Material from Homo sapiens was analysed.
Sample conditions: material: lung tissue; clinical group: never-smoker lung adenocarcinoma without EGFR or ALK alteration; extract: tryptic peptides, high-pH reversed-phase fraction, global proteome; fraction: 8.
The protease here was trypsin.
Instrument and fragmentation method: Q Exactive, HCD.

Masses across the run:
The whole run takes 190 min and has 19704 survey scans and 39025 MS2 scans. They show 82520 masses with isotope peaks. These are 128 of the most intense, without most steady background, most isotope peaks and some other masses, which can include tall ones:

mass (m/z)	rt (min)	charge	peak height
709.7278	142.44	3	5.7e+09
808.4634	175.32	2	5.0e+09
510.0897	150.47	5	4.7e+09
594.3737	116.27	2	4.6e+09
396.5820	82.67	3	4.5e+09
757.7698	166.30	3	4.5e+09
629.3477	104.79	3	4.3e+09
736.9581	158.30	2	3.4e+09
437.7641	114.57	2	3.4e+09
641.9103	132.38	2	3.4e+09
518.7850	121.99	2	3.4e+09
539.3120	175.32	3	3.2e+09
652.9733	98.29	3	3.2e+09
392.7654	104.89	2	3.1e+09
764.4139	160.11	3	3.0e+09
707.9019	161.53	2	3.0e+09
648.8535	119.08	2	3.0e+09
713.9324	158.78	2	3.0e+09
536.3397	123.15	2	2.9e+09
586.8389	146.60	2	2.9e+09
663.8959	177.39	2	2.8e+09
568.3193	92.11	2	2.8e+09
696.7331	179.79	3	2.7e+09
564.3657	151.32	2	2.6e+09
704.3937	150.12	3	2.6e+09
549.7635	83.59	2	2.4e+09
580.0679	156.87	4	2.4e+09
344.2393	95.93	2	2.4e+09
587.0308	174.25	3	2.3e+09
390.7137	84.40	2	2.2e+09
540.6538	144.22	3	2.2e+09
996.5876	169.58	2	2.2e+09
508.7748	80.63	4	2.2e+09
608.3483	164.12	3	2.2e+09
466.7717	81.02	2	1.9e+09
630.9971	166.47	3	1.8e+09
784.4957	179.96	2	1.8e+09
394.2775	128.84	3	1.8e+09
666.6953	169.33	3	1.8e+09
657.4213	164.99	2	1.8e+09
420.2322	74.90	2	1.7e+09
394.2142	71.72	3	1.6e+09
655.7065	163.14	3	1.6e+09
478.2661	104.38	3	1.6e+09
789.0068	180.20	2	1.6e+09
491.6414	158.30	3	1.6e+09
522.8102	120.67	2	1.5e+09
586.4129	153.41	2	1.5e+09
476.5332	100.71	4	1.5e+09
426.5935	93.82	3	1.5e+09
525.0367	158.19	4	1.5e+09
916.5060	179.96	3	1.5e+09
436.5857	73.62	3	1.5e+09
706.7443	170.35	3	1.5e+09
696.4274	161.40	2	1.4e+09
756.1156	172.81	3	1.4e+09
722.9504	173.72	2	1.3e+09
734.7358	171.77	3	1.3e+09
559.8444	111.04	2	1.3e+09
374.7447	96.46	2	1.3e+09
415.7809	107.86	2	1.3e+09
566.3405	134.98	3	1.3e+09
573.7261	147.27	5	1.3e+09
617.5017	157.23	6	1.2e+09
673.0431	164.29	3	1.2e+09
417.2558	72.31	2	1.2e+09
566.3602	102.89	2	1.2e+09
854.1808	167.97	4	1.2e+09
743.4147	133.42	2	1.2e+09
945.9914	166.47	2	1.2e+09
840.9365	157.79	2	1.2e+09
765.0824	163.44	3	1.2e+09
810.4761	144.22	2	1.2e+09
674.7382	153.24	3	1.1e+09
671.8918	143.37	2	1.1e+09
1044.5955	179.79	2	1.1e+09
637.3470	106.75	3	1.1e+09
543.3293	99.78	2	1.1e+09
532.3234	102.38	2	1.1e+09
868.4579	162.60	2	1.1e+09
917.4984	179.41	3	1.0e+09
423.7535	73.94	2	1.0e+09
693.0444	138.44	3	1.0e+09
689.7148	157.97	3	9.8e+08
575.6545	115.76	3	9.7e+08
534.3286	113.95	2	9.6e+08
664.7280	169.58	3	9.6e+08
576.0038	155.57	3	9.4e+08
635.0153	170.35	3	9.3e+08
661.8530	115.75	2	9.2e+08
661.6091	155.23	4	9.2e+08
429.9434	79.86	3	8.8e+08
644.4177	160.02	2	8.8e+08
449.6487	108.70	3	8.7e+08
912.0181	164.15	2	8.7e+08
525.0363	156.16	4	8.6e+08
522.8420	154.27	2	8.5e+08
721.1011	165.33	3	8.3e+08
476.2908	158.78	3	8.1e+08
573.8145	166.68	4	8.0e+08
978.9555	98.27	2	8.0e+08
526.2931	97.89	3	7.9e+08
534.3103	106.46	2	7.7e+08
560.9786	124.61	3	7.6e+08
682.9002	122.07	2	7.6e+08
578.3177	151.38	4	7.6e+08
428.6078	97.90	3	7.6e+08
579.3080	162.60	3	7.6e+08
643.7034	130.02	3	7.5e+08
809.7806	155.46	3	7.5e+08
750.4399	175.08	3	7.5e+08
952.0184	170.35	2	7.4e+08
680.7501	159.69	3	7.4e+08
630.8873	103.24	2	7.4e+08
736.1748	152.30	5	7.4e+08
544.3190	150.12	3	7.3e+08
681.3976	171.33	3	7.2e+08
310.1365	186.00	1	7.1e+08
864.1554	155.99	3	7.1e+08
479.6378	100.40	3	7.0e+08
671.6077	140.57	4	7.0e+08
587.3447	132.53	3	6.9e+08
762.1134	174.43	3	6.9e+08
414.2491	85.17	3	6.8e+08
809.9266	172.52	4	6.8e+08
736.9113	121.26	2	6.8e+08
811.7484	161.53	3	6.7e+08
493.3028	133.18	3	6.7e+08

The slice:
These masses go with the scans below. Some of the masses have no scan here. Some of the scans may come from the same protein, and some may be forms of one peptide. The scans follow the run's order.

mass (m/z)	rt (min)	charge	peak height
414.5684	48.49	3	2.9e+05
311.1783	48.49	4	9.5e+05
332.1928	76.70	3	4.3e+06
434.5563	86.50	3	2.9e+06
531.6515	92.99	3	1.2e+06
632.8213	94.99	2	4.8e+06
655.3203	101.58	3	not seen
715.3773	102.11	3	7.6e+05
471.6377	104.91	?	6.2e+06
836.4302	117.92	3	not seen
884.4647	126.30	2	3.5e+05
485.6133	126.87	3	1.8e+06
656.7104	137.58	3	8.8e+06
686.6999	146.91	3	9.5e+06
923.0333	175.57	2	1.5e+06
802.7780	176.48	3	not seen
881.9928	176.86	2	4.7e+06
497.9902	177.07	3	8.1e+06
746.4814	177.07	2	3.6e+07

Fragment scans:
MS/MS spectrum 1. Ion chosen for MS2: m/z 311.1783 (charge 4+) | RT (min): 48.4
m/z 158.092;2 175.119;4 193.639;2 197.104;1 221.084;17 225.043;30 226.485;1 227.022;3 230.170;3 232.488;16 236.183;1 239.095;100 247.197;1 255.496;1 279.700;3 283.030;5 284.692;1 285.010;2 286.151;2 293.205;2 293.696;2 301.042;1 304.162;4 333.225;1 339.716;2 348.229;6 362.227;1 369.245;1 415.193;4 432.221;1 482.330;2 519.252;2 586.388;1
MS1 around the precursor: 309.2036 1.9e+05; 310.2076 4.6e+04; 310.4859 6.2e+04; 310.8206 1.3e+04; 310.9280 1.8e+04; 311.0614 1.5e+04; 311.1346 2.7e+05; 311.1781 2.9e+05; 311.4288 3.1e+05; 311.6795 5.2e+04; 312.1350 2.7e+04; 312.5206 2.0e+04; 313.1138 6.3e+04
Ions assigned: 158.092: y1-17, 175.119: y1, 193.639: b1^2, 230.170: tag ion, 284.692: b3-18^2, 286.151: y7^3, 293.696: b3^2, 304.162: y2, 362.227: b4^2, 415.193: y3-17, 432.221: y3, 482.330: b2-17, 519.252: y4, 586.388: b3
Best hit: (+229.16)-RLSHSQER
Confidence: 90%
From: Nucleoprotein TPR (TPR, P12270)

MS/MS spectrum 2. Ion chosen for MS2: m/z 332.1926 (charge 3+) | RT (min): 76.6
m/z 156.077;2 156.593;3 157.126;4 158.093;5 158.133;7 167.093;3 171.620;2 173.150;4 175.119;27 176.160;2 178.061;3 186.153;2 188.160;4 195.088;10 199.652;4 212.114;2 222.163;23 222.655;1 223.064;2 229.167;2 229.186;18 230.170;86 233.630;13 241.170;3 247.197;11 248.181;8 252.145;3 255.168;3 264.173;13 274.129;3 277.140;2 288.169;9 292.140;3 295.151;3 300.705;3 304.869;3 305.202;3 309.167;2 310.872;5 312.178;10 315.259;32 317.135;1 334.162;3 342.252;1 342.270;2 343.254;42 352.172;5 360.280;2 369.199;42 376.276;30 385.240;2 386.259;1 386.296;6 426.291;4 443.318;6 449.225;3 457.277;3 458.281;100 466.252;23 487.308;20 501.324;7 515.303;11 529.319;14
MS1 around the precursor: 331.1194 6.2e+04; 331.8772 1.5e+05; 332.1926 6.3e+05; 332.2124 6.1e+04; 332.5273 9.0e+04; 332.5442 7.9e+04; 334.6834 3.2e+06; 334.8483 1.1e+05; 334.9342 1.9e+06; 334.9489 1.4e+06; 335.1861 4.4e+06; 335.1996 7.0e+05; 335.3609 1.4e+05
Ions assigned: 156.593: y2^2, 158.093: y1-17, 175.119: y1, 230.170: tag ion, 233.630: y4^2, 292.140: int PGH, 295.151: y2-17, 312.178: y2, 352.172: y3-17, 369.199: y3, 449.225: y4-17, 466.252: y4, 501.324: a3, 529.319: b3
Best hit: (+229.16)-GLEPGHR
Confidence: 90%
From: Receptor-type tyrosine-protein phosphatase S (PTPRS, Q13332)

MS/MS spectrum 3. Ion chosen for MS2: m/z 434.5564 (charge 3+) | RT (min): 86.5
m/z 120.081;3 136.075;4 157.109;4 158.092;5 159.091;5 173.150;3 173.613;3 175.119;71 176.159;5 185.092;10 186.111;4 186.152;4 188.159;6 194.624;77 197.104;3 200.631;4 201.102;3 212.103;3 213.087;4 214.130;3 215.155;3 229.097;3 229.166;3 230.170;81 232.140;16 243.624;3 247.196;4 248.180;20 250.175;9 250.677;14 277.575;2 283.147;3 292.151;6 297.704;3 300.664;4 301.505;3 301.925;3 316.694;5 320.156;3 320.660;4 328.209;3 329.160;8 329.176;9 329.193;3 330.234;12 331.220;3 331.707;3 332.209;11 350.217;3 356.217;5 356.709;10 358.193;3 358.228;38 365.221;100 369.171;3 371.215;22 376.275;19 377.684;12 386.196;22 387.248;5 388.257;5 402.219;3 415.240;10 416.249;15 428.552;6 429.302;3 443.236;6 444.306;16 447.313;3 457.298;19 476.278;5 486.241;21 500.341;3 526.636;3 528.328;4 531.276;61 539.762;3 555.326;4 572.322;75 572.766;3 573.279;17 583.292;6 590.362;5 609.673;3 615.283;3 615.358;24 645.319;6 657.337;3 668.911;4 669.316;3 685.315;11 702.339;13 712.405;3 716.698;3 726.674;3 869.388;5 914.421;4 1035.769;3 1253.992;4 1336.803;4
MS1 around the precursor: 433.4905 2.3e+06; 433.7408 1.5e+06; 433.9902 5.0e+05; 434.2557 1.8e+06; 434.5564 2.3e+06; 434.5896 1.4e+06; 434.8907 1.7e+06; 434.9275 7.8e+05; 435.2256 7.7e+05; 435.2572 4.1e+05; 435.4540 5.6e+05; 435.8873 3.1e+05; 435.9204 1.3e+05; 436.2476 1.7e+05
Ions assigned: 157.109: y1-18, 158.092: y1-17, 159.091: imm. W, 175.119: y1, 186.111: y3-17^2, 194.624: y3^2, 230.170: tag ion, 243.624: y4-17^2, 292.151: y5-17^2, 300.664: y5^2, 320.660: y6-17^2, 329.176: y6^2, 331.220: y2, 371.215: y3-17, 377.684: y7-17^2, 386.196: y7^2, 388.257: a1, 416.249: b1, 428.552: parent-18^3, 486.241: y4-17, 531.276: b2, 583.292: y5-17, 645.319: b3, 657.337: y6, 685.315: b4-17, 702.339: b4, 869.388: y8-17, 914.421: b6
Best hit: (+229.16)-WDNGPDGRR
Confidence: 99%
From: Tubulin--tyrosine ligase-like protein 12 (TTLL12, Q14166)

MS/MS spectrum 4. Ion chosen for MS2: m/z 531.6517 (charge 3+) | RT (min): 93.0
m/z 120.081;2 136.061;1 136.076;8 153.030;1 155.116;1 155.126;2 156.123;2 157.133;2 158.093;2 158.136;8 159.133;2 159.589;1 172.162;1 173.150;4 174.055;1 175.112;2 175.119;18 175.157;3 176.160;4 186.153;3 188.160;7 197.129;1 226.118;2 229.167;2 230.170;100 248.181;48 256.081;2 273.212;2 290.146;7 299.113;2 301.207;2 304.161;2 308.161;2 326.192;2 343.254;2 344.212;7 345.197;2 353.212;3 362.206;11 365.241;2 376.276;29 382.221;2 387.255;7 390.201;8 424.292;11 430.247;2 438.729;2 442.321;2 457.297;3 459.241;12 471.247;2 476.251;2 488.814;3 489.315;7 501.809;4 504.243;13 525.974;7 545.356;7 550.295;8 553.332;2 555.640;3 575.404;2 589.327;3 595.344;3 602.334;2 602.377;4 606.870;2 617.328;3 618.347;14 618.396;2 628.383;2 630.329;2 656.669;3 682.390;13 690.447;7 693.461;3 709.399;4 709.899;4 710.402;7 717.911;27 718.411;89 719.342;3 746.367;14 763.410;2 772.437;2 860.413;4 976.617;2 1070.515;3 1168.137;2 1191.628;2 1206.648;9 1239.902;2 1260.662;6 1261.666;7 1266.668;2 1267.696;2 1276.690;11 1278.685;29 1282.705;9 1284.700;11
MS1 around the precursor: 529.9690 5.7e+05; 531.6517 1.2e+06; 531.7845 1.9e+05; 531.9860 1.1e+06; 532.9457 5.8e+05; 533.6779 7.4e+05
Ions assigned: 230.170: tag ion, 362.206: a1, 376.276: y1, 390.201: b1, 424.292: y3^2, 476.251: a2, 488.814: y4^2, 504.243: b2, 525.974: parent-17^3, 545.356: y5^2, 589.327: a3, 602.377: y6^2, 617.328: b3, 746.367: b4, 860.413: b5, 976.617: y4
Best hit: (+229.16)-C(+57.02)NLENK(+229.16)K(+229.16)
Confidence: 99%
From: Nucleoprotein TPR (TPR, P12270)

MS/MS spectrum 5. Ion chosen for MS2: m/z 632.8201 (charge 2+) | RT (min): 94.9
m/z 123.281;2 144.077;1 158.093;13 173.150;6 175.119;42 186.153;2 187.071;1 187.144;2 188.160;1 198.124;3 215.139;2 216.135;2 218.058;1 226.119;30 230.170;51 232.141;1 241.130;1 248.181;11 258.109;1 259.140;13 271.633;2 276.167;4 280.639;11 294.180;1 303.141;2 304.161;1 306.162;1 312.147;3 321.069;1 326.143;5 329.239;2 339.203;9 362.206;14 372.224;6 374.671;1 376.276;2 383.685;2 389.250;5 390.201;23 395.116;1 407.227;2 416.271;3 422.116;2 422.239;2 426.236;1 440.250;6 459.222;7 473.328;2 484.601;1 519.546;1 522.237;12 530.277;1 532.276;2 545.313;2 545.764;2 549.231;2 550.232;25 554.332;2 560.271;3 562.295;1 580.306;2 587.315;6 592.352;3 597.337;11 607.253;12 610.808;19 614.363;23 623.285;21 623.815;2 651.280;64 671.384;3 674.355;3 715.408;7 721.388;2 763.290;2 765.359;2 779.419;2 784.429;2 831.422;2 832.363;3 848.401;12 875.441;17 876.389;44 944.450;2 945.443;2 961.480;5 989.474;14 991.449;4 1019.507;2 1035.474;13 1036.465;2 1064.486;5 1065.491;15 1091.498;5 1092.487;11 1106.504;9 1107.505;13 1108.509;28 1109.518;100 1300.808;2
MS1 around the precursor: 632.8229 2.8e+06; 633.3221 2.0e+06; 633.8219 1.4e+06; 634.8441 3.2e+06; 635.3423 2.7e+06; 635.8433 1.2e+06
Ions assigned: 158.093: y1-17, 175.119: y1, 187.144: int LT-28, 198.124: int PQ-28, 215.139: int LT, 226.119: int PQ, 230.170: tag ion, 259.140: y2-17, 276.167: y2, 339.203: int PQL, 362.206: a1, 372.224: y3-17, 389.250: y3, 390.201: b1, 440.250: int TPQL, 522.237: a2, 550.232: b2, 597.337: y5-17, 614.363: y5, 623.285: a3, 623.815: parent-18^2, 651.280: b3, 715.408: y6, 848.401: a5, 875.441: y7, 876.389: b5, 961.480: a6, 989.474: b6
Best hit: (+229.16)-C(+57.02)C(+57.02)TPQLTR
Confidence: 99%
From: CCN family member 1 (CCN1, O00622)

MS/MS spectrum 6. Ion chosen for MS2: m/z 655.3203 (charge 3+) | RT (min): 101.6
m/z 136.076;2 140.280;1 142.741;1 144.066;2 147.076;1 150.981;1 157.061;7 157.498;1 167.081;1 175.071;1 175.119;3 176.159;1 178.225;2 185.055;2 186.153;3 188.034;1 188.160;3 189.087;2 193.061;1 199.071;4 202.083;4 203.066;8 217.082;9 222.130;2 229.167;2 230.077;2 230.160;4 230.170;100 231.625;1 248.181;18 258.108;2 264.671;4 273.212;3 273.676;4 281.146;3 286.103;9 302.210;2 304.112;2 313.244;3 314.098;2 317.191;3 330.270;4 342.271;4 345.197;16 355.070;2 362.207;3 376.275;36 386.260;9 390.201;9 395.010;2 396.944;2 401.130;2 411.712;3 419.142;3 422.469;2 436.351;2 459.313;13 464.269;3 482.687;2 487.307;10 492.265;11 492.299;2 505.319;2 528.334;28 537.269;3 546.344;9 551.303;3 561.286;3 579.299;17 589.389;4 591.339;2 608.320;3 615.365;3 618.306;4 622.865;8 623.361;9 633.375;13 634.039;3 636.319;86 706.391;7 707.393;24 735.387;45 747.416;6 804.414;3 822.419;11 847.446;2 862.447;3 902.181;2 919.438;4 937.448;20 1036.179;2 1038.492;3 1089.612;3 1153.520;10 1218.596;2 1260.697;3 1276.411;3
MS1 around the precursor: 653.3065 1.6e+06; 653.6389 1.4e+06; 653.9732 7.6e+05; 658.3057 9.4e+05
Ions assigned: 230.170: tag ion, 286.103: int SDT-18, 304.112: int SDT, 345.197: b1, 376.275: y1, 419.142: int SDTD, 459.313: y2-64, 464.269: a2, 492.265: b2, 546.344: y3-64, 551.303: a3, 561.286: b3-18, 579.299: b3, 608.320: a4, 618.306: b4-18, 633.375: y4-64, 636.319: b4, 707.393: a5, 735.387: b5, 747.416: y5-64, 804.414: b6-18, 822.419: b6, 862.447: y6-64, 919.438: b7-18, 937.448: b7, 1038.492: b8, 1153.520: b9
Best hit: (+229.16)-DFSGVSDTDNSSM(+15.99)K(+229.16)
Confidence: 90%
From: BLOC-2 complex member HPS5 (HPS5, Q9UPZ3)

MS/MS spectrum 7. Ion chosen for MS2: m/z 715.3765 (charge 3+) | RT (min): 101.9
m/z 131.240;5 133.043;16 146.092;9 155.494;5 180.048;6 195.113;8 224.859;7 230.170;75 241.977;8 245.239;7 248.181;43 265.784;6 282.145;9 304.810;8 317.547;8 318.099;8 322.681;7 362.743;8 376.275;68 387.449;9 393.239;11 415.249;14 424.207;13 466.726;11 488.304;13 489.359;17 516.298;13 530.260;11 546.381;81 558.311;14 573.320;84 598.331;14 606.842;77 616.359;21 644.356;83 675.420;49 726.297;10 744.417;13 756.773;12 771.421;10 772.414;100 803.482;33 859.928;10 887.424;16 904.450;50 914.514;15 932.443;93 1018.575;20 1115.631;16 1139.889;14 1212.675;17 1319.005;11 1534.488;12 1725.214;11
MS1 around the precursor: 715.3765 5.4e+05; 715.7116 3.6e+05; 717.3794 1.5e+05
Ions assigned: 133.043: imm. C(cam), 195.113: int PP, 230.170: tag ion, 282.145: int PPS, 376.275: y1, 393.239: y5-18^2, 415.249: b2, 488.304: a3, 489.359: y2, 516.298: b3, 546.381: y3, 558.311: y8^2, 573.320: b4, 598.331: y9-17^2, 606.842: y9^2, 616.359: a5, 644.356: b5, 675.420: y4, 744.417: a6, 772.414: b6, 803.482: y5, 904.450: a7, 914.514: y6-17, 932.443: b7, 1018.575: y7, 1115.631: y8, 1212.675: y9
Best hit: (+229.16)-ANTGAQC(+57.02)PPSQQEGLK(+229.16)
Confidence: 99%
From: Collagen alpha-1(XVI) chain (COL16A1, Q07092)

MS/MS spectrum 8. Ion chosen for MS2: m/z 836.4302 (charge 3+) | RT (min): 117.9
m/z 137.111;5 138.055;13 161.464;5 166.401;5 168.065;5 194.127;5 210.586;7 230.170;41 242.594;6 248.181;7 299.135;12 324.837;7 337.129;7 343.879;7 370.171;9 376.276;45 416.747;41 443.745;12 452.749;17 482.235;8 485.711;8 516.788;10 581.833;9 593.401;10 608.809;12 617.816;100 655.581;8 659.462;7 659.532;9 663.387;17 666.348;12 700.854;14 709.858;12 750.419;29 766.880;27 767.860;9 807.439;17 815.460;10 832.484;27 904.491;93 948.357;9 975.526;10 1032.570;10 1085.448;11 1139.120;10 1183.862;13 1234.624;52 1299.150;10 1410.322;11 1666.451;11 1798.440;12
Ions assigned: 230.170: tag ion, 299.135: int PSN, 370.171: int PSNA, 376.276: y1, 416.747: b5^2, 452.749: y7^2, 516.788: b7^2, 608.809: b9-18^2, 617.816: b9^2, 663.387: y4, 666.348: b10^2, 700.854: b11-18^2, 709.858: b11^2, 750.419: y5, 766.880: b12^2, 807.439: y6, 815.460: b5-17, 832.484: b5, 904.491: y7, 975.526: y8, 1032.570: b7, 1234.624: b9
Best hit: (+229.16)-RIAFDAESDPSNAPGSGTEK(+229.16)
Confidence: 99%
From: Engulfment and cell motility protein 2 (ELMO2, Q96JJ3)

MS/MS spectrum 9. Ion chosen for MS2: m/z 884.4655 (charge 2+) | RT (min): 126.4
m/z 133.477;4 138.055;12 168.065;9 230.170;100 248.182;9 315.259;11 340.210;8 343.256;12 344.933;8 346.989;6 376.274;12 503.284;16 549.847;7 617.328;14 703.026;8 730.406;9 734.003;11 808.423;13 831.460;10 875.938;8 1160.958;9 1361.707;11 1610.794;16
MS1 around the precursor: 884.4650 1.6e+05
Ions assigned: 230.170: tag ion, 315.259: a1, 343.256: b1, 376.274: y1, 503.284: b2, 617.328: b3, 730.406: b4, 808.423: y5, 831.460: b5, 875.938: parent-17^2
Best hit: (+229.16)-IC(+57.02)NLTEEESSK(+229.16)
Confidence: 95%
From: Ubiquitin carboxyl-terminal hydrolase 34 (USP34, Q70CQ2)

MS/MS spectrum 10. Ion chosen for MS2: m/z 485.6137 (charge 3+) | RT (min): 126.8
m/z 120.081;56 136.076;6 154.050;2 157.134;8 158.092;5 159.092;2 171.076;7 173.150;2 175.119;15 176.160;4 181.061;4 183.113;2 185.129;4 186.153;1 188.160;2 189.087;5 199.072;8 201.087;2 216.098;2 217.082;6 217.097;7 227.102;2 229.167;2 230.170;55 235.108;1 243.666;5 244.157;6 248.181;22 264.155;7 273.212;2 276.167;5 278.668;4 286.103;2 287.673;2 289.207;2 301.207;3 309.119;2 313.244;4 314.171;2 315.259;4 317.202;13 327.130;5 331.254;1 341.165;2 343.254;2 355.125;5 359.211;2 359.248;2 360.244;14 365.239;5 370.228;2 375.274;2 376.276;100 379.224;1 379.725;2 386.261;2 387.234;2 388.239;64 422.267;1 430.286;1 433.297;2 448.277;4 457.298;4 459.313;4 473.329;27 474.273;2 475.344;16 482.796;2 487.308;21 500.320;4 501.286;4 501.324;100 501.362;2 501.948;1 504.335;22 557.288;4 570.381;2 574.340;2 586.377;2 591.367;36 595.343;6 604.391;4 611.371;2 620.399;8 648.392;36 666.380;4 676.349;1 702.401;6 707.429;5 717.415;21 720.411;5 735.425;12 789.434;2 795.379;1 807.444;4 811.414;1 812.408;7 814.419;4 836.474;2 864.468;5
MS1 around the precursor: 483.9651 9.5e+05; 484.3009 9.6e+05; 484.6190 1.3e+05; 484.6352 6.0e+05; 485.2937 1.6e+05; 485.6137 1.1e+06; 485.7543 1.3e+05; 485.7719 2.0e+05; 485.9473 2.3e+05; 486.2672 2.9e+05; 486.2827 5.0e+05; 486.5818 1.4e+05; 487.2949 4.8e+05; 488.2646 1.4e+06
Ions assigned: 120.081: imm. F, 157.134: int AL-28, 185.129: int AL, 189.087: int SE-28, 199.072: int SE-18, 216.098: int SQ, 217.082: int SE, 217.097: int FS-18, 230.170: tag ion, 235.108: int FS, 244.157: y2-17^2, 287.673: y3-17^2, 289.207: a1, 317.202: b1, 359.248: y1-17, 360.244: a2, 370.228: b2-18, 376.276: y1, 388.239: b2, 473.329: a3, 487.308: y2-17, 501.324: b3, 504.335: y2, 574.340: y3-17, 591.367: y3, 620.399: a4, 648.392: b4, 702.401: y4-18, 707.429: a5, 717.415: b5-18, 720.411: y4, 735.425: b5, 789.434: y5-18, 807.444: y5, 836.474: a6, 864.468: b6
Best hit: (+229.16)-SALFSESQK(+229.16)
Confidence: 99%
From: Chromosome alignment-maintaining phosphoprotein 1 (CHAMP1, Q96JM3)

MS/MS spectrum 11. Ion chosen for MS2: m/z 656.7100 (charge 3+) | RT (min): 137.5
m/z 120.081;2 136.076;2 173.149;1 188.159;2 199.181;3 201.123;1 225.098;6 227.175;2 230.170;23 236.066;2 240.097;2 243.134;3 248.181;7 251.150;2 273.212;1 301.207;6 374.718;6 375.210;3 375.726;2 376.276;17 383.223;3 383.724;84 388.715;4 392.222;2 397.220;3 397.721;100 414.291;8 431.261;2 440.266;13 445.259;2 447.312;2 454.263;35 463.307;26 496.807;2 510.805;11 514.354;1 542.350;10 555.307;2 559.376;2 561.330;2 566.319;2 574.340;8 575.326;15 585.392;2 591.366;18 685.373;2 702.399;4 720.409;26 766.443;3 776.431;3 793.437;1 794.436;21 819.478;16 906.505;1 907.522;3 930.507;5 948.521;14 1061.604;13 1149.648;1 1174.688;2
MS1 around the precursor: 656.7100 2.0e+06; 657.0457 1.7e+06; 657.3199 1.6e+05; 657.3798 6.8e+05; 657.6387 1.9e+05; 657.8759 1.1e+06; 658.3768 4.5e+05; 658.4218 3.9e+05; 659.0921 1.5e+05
Ions assigned: 199.181: int LL-28, 227.175: int LL, 230.170: tag ion, 243.134: int LE, 251.150: int HL, 273.212: a1, 301.207: b1, 376.276: y1, 388.715: b5-18^2, 397.721: b5^2, 414.291: b2, 445.259: b6-18^2, 454.263: b6^2, 463.307: y2, 510.805: b7^2, 514.354: a3, 542.350: b3, 566.319: b8-18^2, 574.340: y3-17, 575.326: b8^2, 591.366: y3, 702.399: y4-18, 720.409: y4, 766.443: a5, 776.431: b5-18, 794.436: b5, 819.478: y5, 907.522: b6, 930.507: y6-18, 948.521: y6, 1061.604: y7, 1149.648: b8, 1174.688: y8
Best hit: (+229.16)-AIQDHLLEVEQSK(+229.16)
Confidence: 99%
From: Nucleoprotein TPR (TPR, P12270)

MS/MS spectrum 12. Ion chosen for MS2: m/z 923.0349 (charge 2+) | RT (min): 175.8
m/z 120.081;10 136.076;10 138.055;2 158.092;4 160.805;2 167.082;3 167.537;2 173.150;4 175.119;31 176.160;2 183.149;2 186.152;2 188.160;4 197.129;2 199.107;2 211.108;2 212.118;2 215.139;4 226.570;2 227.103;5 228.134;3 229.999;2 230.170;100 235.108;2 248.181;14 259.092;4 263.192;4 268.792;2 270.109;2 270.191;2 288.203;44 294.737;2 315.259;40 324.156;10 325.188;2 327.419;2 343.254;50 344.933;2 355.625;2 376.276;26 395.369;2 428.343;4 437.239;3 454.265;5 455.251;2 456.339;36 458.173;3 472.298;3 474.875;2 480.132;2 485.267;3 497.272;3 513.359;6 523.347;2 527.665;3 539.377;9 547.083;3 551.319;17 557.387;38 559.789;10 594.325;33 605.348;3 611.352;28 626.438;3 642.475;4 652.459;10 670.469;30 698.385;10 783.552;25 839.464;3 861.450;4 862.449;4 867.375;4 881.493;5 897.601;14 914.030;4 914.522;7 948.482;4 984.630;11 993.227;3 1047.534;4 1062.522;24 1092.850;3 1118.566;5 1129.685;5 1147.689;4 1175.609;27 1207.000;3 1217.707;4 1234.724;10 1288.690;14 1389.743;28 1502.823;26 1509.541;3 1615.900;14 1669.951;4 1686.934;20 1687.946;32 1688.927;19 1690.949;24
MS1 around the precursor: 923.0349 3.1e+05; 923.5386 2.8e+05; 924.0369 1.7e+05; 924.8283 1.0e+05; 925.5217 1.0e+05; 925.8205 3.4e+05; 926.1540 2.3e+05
Ions assigned: 136.076: imm. Y, 158.092: y1-17, 175.119: y1, 197.129: int LT-18, 199.107: int PE-28, 215.139: int LT, 227.103: int PE, 228.134: int LN, 230.170: tag ion, 270.191: y2-18, 288.203: y2, 315.259: a1, 324.156: int PPE, 343.254: b1, 428.343: a2, 437.239: int PPEL, 456.339: b2, 497.272: y4-17, 539.377: b3-18, 557.387: b3, 594.325: y5-17, 611.352: y5, 642.475: a4, 652.459: b4-18, 670.469: b4, 698.385: y6, 783.552: b5, 861.450: y7, 862.449: y7 13C, 897.601: b6, 914.030: parent-18^2, 914.522: parent-17^2, 948.482: y8, 984.630: b7, 1062.522: y9, 1129.685: b8-18, 1147.689: b8, 1175.609: y10, 1217.707: b9-17, 1234.724: b9, 1288.690: y11, 1389.743: y12, 1502.823: y13
Best hit: (+229.16)-LLTLLNSYSPPELR
Confidence: 99%
From: Ubiquitin carboxyl-terminal hydrolase 34 (USP34, Q70CQ2)

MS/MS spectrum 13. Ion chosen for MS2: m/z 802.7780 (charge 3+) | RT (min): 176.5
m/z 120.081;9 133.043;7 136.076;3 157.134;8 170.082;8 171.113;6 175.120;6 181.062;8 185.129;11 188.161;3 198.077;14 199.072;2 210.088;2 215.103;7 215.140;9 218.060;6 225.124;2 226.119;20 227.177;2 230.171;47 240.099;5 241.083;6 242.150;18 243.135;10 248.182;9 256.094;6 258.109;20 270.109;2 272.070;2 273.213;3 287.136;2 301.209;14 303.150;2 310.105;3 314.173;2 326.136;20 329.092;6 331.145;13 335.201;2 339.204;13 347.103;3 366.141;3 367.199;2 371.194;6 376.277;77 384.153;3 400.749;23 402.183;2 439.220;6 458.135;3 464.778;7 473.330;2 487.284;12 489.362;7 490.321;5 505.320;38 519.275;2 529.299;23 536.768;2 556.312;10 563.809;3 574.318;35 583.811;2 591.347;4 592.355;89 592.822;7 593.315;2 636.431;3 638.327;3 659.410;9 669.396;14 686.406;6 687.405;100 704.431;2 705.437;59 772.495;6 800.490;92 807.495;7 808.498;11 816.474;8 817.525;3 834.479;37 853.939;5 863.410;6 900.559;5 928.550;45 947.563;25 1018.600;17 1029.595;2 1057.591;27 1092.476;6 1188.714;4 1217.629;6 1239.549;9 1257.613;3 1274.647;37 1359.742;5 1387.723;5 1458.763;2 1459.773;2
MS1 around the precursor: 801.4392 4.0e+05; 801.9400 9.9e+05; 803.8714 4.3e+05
Ions assigned: 133.043: imm. C(cam), 157.134: int LA-28, 171.113: int GL, 185.129: int LA, 215.140: int LE-28, 218.060: int C(+57.02)G, 225.124: int LE-18, 227.177: int LL, 230.171: tag ion, 240.099: int QE-18, 242.150: int LQ, 243.135: int LE, 258.109: int QE, 273.213: a1, 301.209: b1, 314.173: int ALE, 329.092: int EC(+57.02)G-18, 331.145: int C(+57.02)GL, 347.103: int EC(+57.02)G, 371.194: int LQE, 376.277: y1, 402.183: int C(+57.02)GLA, 487.284: b2, 505.320: y2, 556.312: b3-18, 574.318: b3, 592.355: y3, 659.410: a4, 669.396: b4-18, 687.405: b4, 705.437: y4, 772.495: a5, 800.490: b5, 816.474: y5-18, 834.479: y5, 900.559: a6, 928.550: b6, 947.563: y6, 1018.600: y7, 1029.595: a7, 1057.591: b7, 1188.714: y9, 1217.629: b8, 1257.613: b9-17, 1274.647: b9, 1359.742: a10, 1387.723: b10, 1458.763: b11, 1459.773: y11-18
Best hit: (+229.16)-AWSLLQEC(+57.02)GLALELSEK(+229.16) at M+1
Confidence: 99%
From: BLOC-2 complex member HPS5 (HPS5, Q9UPZ3)

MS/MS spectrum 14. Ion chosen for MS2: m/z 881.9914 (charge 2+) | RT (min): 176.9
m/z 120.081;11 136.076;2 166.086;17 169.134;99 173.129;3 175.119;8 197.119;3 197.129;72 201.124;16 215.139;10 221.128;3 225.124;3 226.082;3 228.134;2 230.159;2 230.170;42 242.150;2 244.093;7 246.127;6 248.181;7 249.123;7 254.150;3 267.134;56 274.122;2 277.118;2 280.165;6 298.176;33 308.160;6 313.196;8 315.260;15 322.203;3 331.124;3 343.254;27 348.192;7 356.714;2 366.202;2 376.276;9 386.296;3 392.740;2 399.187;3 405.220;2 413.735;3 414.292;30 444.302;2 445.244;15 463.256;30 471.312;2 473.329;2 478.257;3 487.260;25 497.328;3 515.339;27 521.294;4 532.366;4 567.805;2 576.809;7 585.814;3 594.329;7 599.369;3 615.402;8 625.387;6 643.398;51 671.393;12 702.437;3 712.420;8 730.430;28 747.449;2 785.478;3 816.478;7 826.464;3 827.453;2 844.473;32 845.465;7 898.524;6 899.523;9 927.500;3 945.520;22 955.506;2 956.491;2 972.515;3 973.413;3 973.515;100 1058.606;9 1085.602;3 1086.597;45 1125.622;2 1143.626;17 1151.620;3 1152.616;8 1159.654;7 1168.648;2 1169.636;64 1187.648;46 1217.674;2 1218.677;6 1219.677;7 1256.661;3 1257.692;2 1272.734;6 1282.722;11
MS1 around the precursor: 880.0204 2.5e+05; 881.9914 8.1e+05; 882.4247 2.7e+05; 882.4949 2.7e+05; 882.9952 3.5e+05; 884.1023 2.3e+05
Ions assigned: 120.081: imm. F, 166.086: y1, 169.134: int PV-28, 173.129: int VT-28, 197.129: int PV, 201.124: int VT, 215.139: int IT, 226.082: int NE-18, 230.170: tag ion, 244.093: int NE, 249.123: y2-18, 267.134: y2, 280.165: int PVT-18, 298.176: int PVT, 315.260: a1, 331.124: int SNE, 343.254: b1, 348.192: y3-18, 366.202: y3, 386.296: a2, 414.292: b2, 445.244: y4-18, 463.256: y4, 497.328: b3-18, 515.339: b3, 615.402: a4, 625.387: b4-18, 643.398: b4, 702.437: a5, 712.420: b5-18, 730.430: b5, 816.478: a6, 826.464: b6-18, 827.453: b6-17, 844.473: b6, 945.520: a7, 955.506: b7-18, 956.491: b7-17, 973.515: b7, 1058.606: a8, 1086.597: b8, 1159.654: a9, 1169.636: b9-18, 1187.648: b9, 1282.722: b10-18
Best hit: (+229.16)-LATQSNEITIPVTF
Confidence: 99%
From: Heat shock protein beta-1 (HSPB1, P04792)

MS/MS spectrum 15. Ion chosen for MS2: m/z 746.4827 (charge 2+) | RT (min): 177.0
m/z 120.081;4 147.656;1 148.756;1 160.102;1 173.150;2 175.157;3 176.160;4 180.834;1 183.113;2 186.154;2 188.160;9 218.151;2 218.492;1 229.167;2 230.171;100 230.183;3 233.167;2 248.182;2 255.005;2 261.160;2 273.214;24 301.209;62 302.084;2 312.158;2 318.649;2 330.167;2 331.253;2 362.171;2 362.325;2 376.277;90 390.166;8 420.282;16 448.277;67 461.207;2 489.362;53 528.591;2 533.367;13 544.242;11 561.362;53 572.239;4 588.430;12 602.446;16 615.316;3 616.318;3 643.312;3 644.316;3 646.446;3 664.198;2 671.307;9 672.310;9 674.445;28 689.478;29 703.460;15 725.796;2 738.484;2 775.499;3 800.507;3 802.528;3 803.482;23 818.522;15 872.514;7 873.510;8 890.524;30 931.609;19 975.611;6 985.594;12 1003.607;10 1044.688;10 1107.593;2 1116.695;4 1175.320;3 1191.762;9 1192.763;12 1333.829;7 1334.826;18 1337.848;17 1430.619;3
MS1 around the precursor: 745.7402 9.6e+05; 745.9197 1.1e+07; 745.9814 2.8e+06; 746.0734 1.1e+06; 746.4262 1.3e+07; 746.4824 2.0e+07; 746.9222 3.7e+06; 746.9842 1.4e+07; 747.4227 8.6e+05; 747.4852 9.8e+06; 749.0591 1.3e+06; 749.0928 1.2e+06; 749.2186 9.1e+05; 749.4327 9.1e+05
Ions assigned: 120.081: imm. F, 230.171: tag ion, 233.167: int FL-28, 261.160: int FL, 273.214: a1, 301.209: b1, 312.158: int LES-18, 330.167: int LES, 376.277: y1, 420.282: a2, 448.277: b2, 489.362: y2, 533.367: a3, 561.362: b3, 602.446: y3, 674.445: b4, 689.478: y4, 775.499: a5, 800.507: y5-18, 803.482: b5, 818.522: y5, 872.514: b6-18, 873.510: b6-18 13C, 890.524: b6, 931.609: y6, 975.611: a7, 985.594: b7-18, 1003.607: b7, 1044.688: y7, 1116.695: b8, 1191.762: y8, 1192.763: y8 13C
Best hit: (+229.16)-AFLLESLLK(+229.16)
Confidence: 99%
From: Chromosome alignment-maintaining phosphoprotein 1 (CHAMP1, Q96JM3)

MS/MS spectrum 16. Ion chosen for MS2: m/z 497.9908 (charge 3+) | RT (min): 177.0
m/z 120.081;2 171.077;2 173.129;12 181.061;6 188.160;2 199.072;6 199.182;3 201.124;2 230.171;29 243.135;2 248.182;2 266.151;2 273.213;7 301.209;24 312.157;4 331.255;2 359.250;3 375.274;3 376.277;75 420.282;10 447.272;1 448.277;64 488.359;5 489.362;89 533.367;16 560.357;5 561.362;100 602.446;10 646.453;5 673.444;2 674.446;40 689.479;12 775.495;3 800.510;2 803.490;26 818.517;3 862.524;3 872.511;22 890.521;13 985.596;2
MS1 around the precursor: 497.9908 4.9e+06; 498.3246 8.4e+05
Same neutral mass as scan 15, in a different charge state and at about the same time. Recurring here: that scan's b4, b5, b6, y1, y2, y3, y4 and y5.
Ions assigned: 120.081: imm. F, 173.129: int SL-28, 201.124: int SL, 230.171: tag ion, 243.135: int LE, 273.213: a1, 301.209: b1, 359.250: y1-17, 376.277: y1, 420.282: a2, 448.277: b2, 489.362: y2, 533.367: a3, 561.362: b3, 602.446: y3, 646.453: a4, 674.446: b4, 689.479: y4, 775.495: a5, 800.510: y5-18, 803.490: b5, 818.517: y5, 862.524: a6, 872.511: b6-18, 890.521: b6, 985.596: b7-18
Best hit: (+229.16)-AFLLESLLK(+229.16)
Confidence: 99%
From: Chromosome alignment-maintaining phosphoprotein 1 (CHAMP1, Q96JM3)

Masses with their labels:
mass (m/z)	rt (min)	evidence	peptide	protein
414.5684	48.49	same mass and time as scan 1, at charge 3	(+229.16)-RLSHSQER	TPR
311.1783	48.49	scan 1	(+229.16)-RLSHSQER	TPR
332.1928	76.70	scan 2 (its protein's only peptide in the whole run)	(+229.16)-GLEPGHR	PTPRS (rests on one peptide)
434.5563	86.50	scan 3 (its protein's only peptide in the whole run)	(+229.16)-WDNGPDGRR	TTLL12 (rests on one peptide)
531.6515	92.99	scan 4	(+229.16)-C(+57.02)NLENK(+229.16)K(+229.16)	TPR
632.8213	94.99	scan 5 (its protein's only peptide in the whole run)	(+229.16)-C(+57.02)C(+57.02)TPQLTR	CCN1 (rests on one peptide)
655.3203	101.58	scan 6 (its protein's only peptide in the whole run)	(+229.16)-DFSGVSDTDNSSM(+15.99)K(+229.16)	HPS5 (rests on one peptide)
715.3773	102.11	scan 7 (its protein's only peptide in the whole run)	(+229.16)-ANTGAQC(+57.02)PPSQQEGLK(+229.16)	COL16A1 (rests on one peptide)
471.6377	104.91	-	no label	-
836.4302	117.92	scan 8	(+229.16)-RIAFDAESDPSNAPGSGTEK(+229.16)	ELMO2
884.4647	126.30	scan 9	(+229.16)-IC(+57.02)NLTEEESSK(+229.16)	USP34
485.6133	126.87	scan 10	(+229.16)-SALFSESQK(+229.16)	CHAMP1
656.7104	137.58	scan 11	(+229.16)-AIQDHLLEVEQSK(+229.16)	TPR
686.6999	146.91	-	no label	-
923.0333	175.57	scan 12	(+229.16)-LLTLLNSYSPPELR	USP34
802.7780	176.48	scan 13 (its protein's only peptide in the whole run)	(+229.16)-AWSLLQEC(+57.02)GLALELSEK(+229.16) at M+1	HPS5 (rests on one peptide)
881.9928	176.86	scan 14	(+229.16)-LATQSNEITIPVTF	HSPB1
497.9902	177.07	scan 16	(+229.16)-AFLLESLLK(+229.16)	CHAMP1
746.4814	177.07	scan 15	(+229.16)-AFLLESLLK(+229.16)	CHAMP1

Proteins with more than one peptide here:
- Scans 1, 4 and 11: 3 peptides of Nucleoprotein TPR (TPR, P12270). These scans cover residues 60-67, 224-230 and 323-335 of its 2363 residues.
- Scans 6 and 13: 2 peptides of BLOC-2 complex member HPS5 (HPS5, Q9UPZ3). These scans cover residues 655-668 and 1078-1094 of its 1129 residues.
- Scans 9 and 12: 2 peptides of Ubiquitin carboxyl-terminal hydrolase 34 (USP34, Q70CQ2). These scans cover residues 131-141 and 3034-3047 of its 3546 residues.
- Scans 10, 15 and 16: 2 peptides of Chromosome alignment-maintaining phosphoprotein 1 (CHAMP1, Q96JM3). These scans cover residues 566-574 and 746-754 of its 812 residues.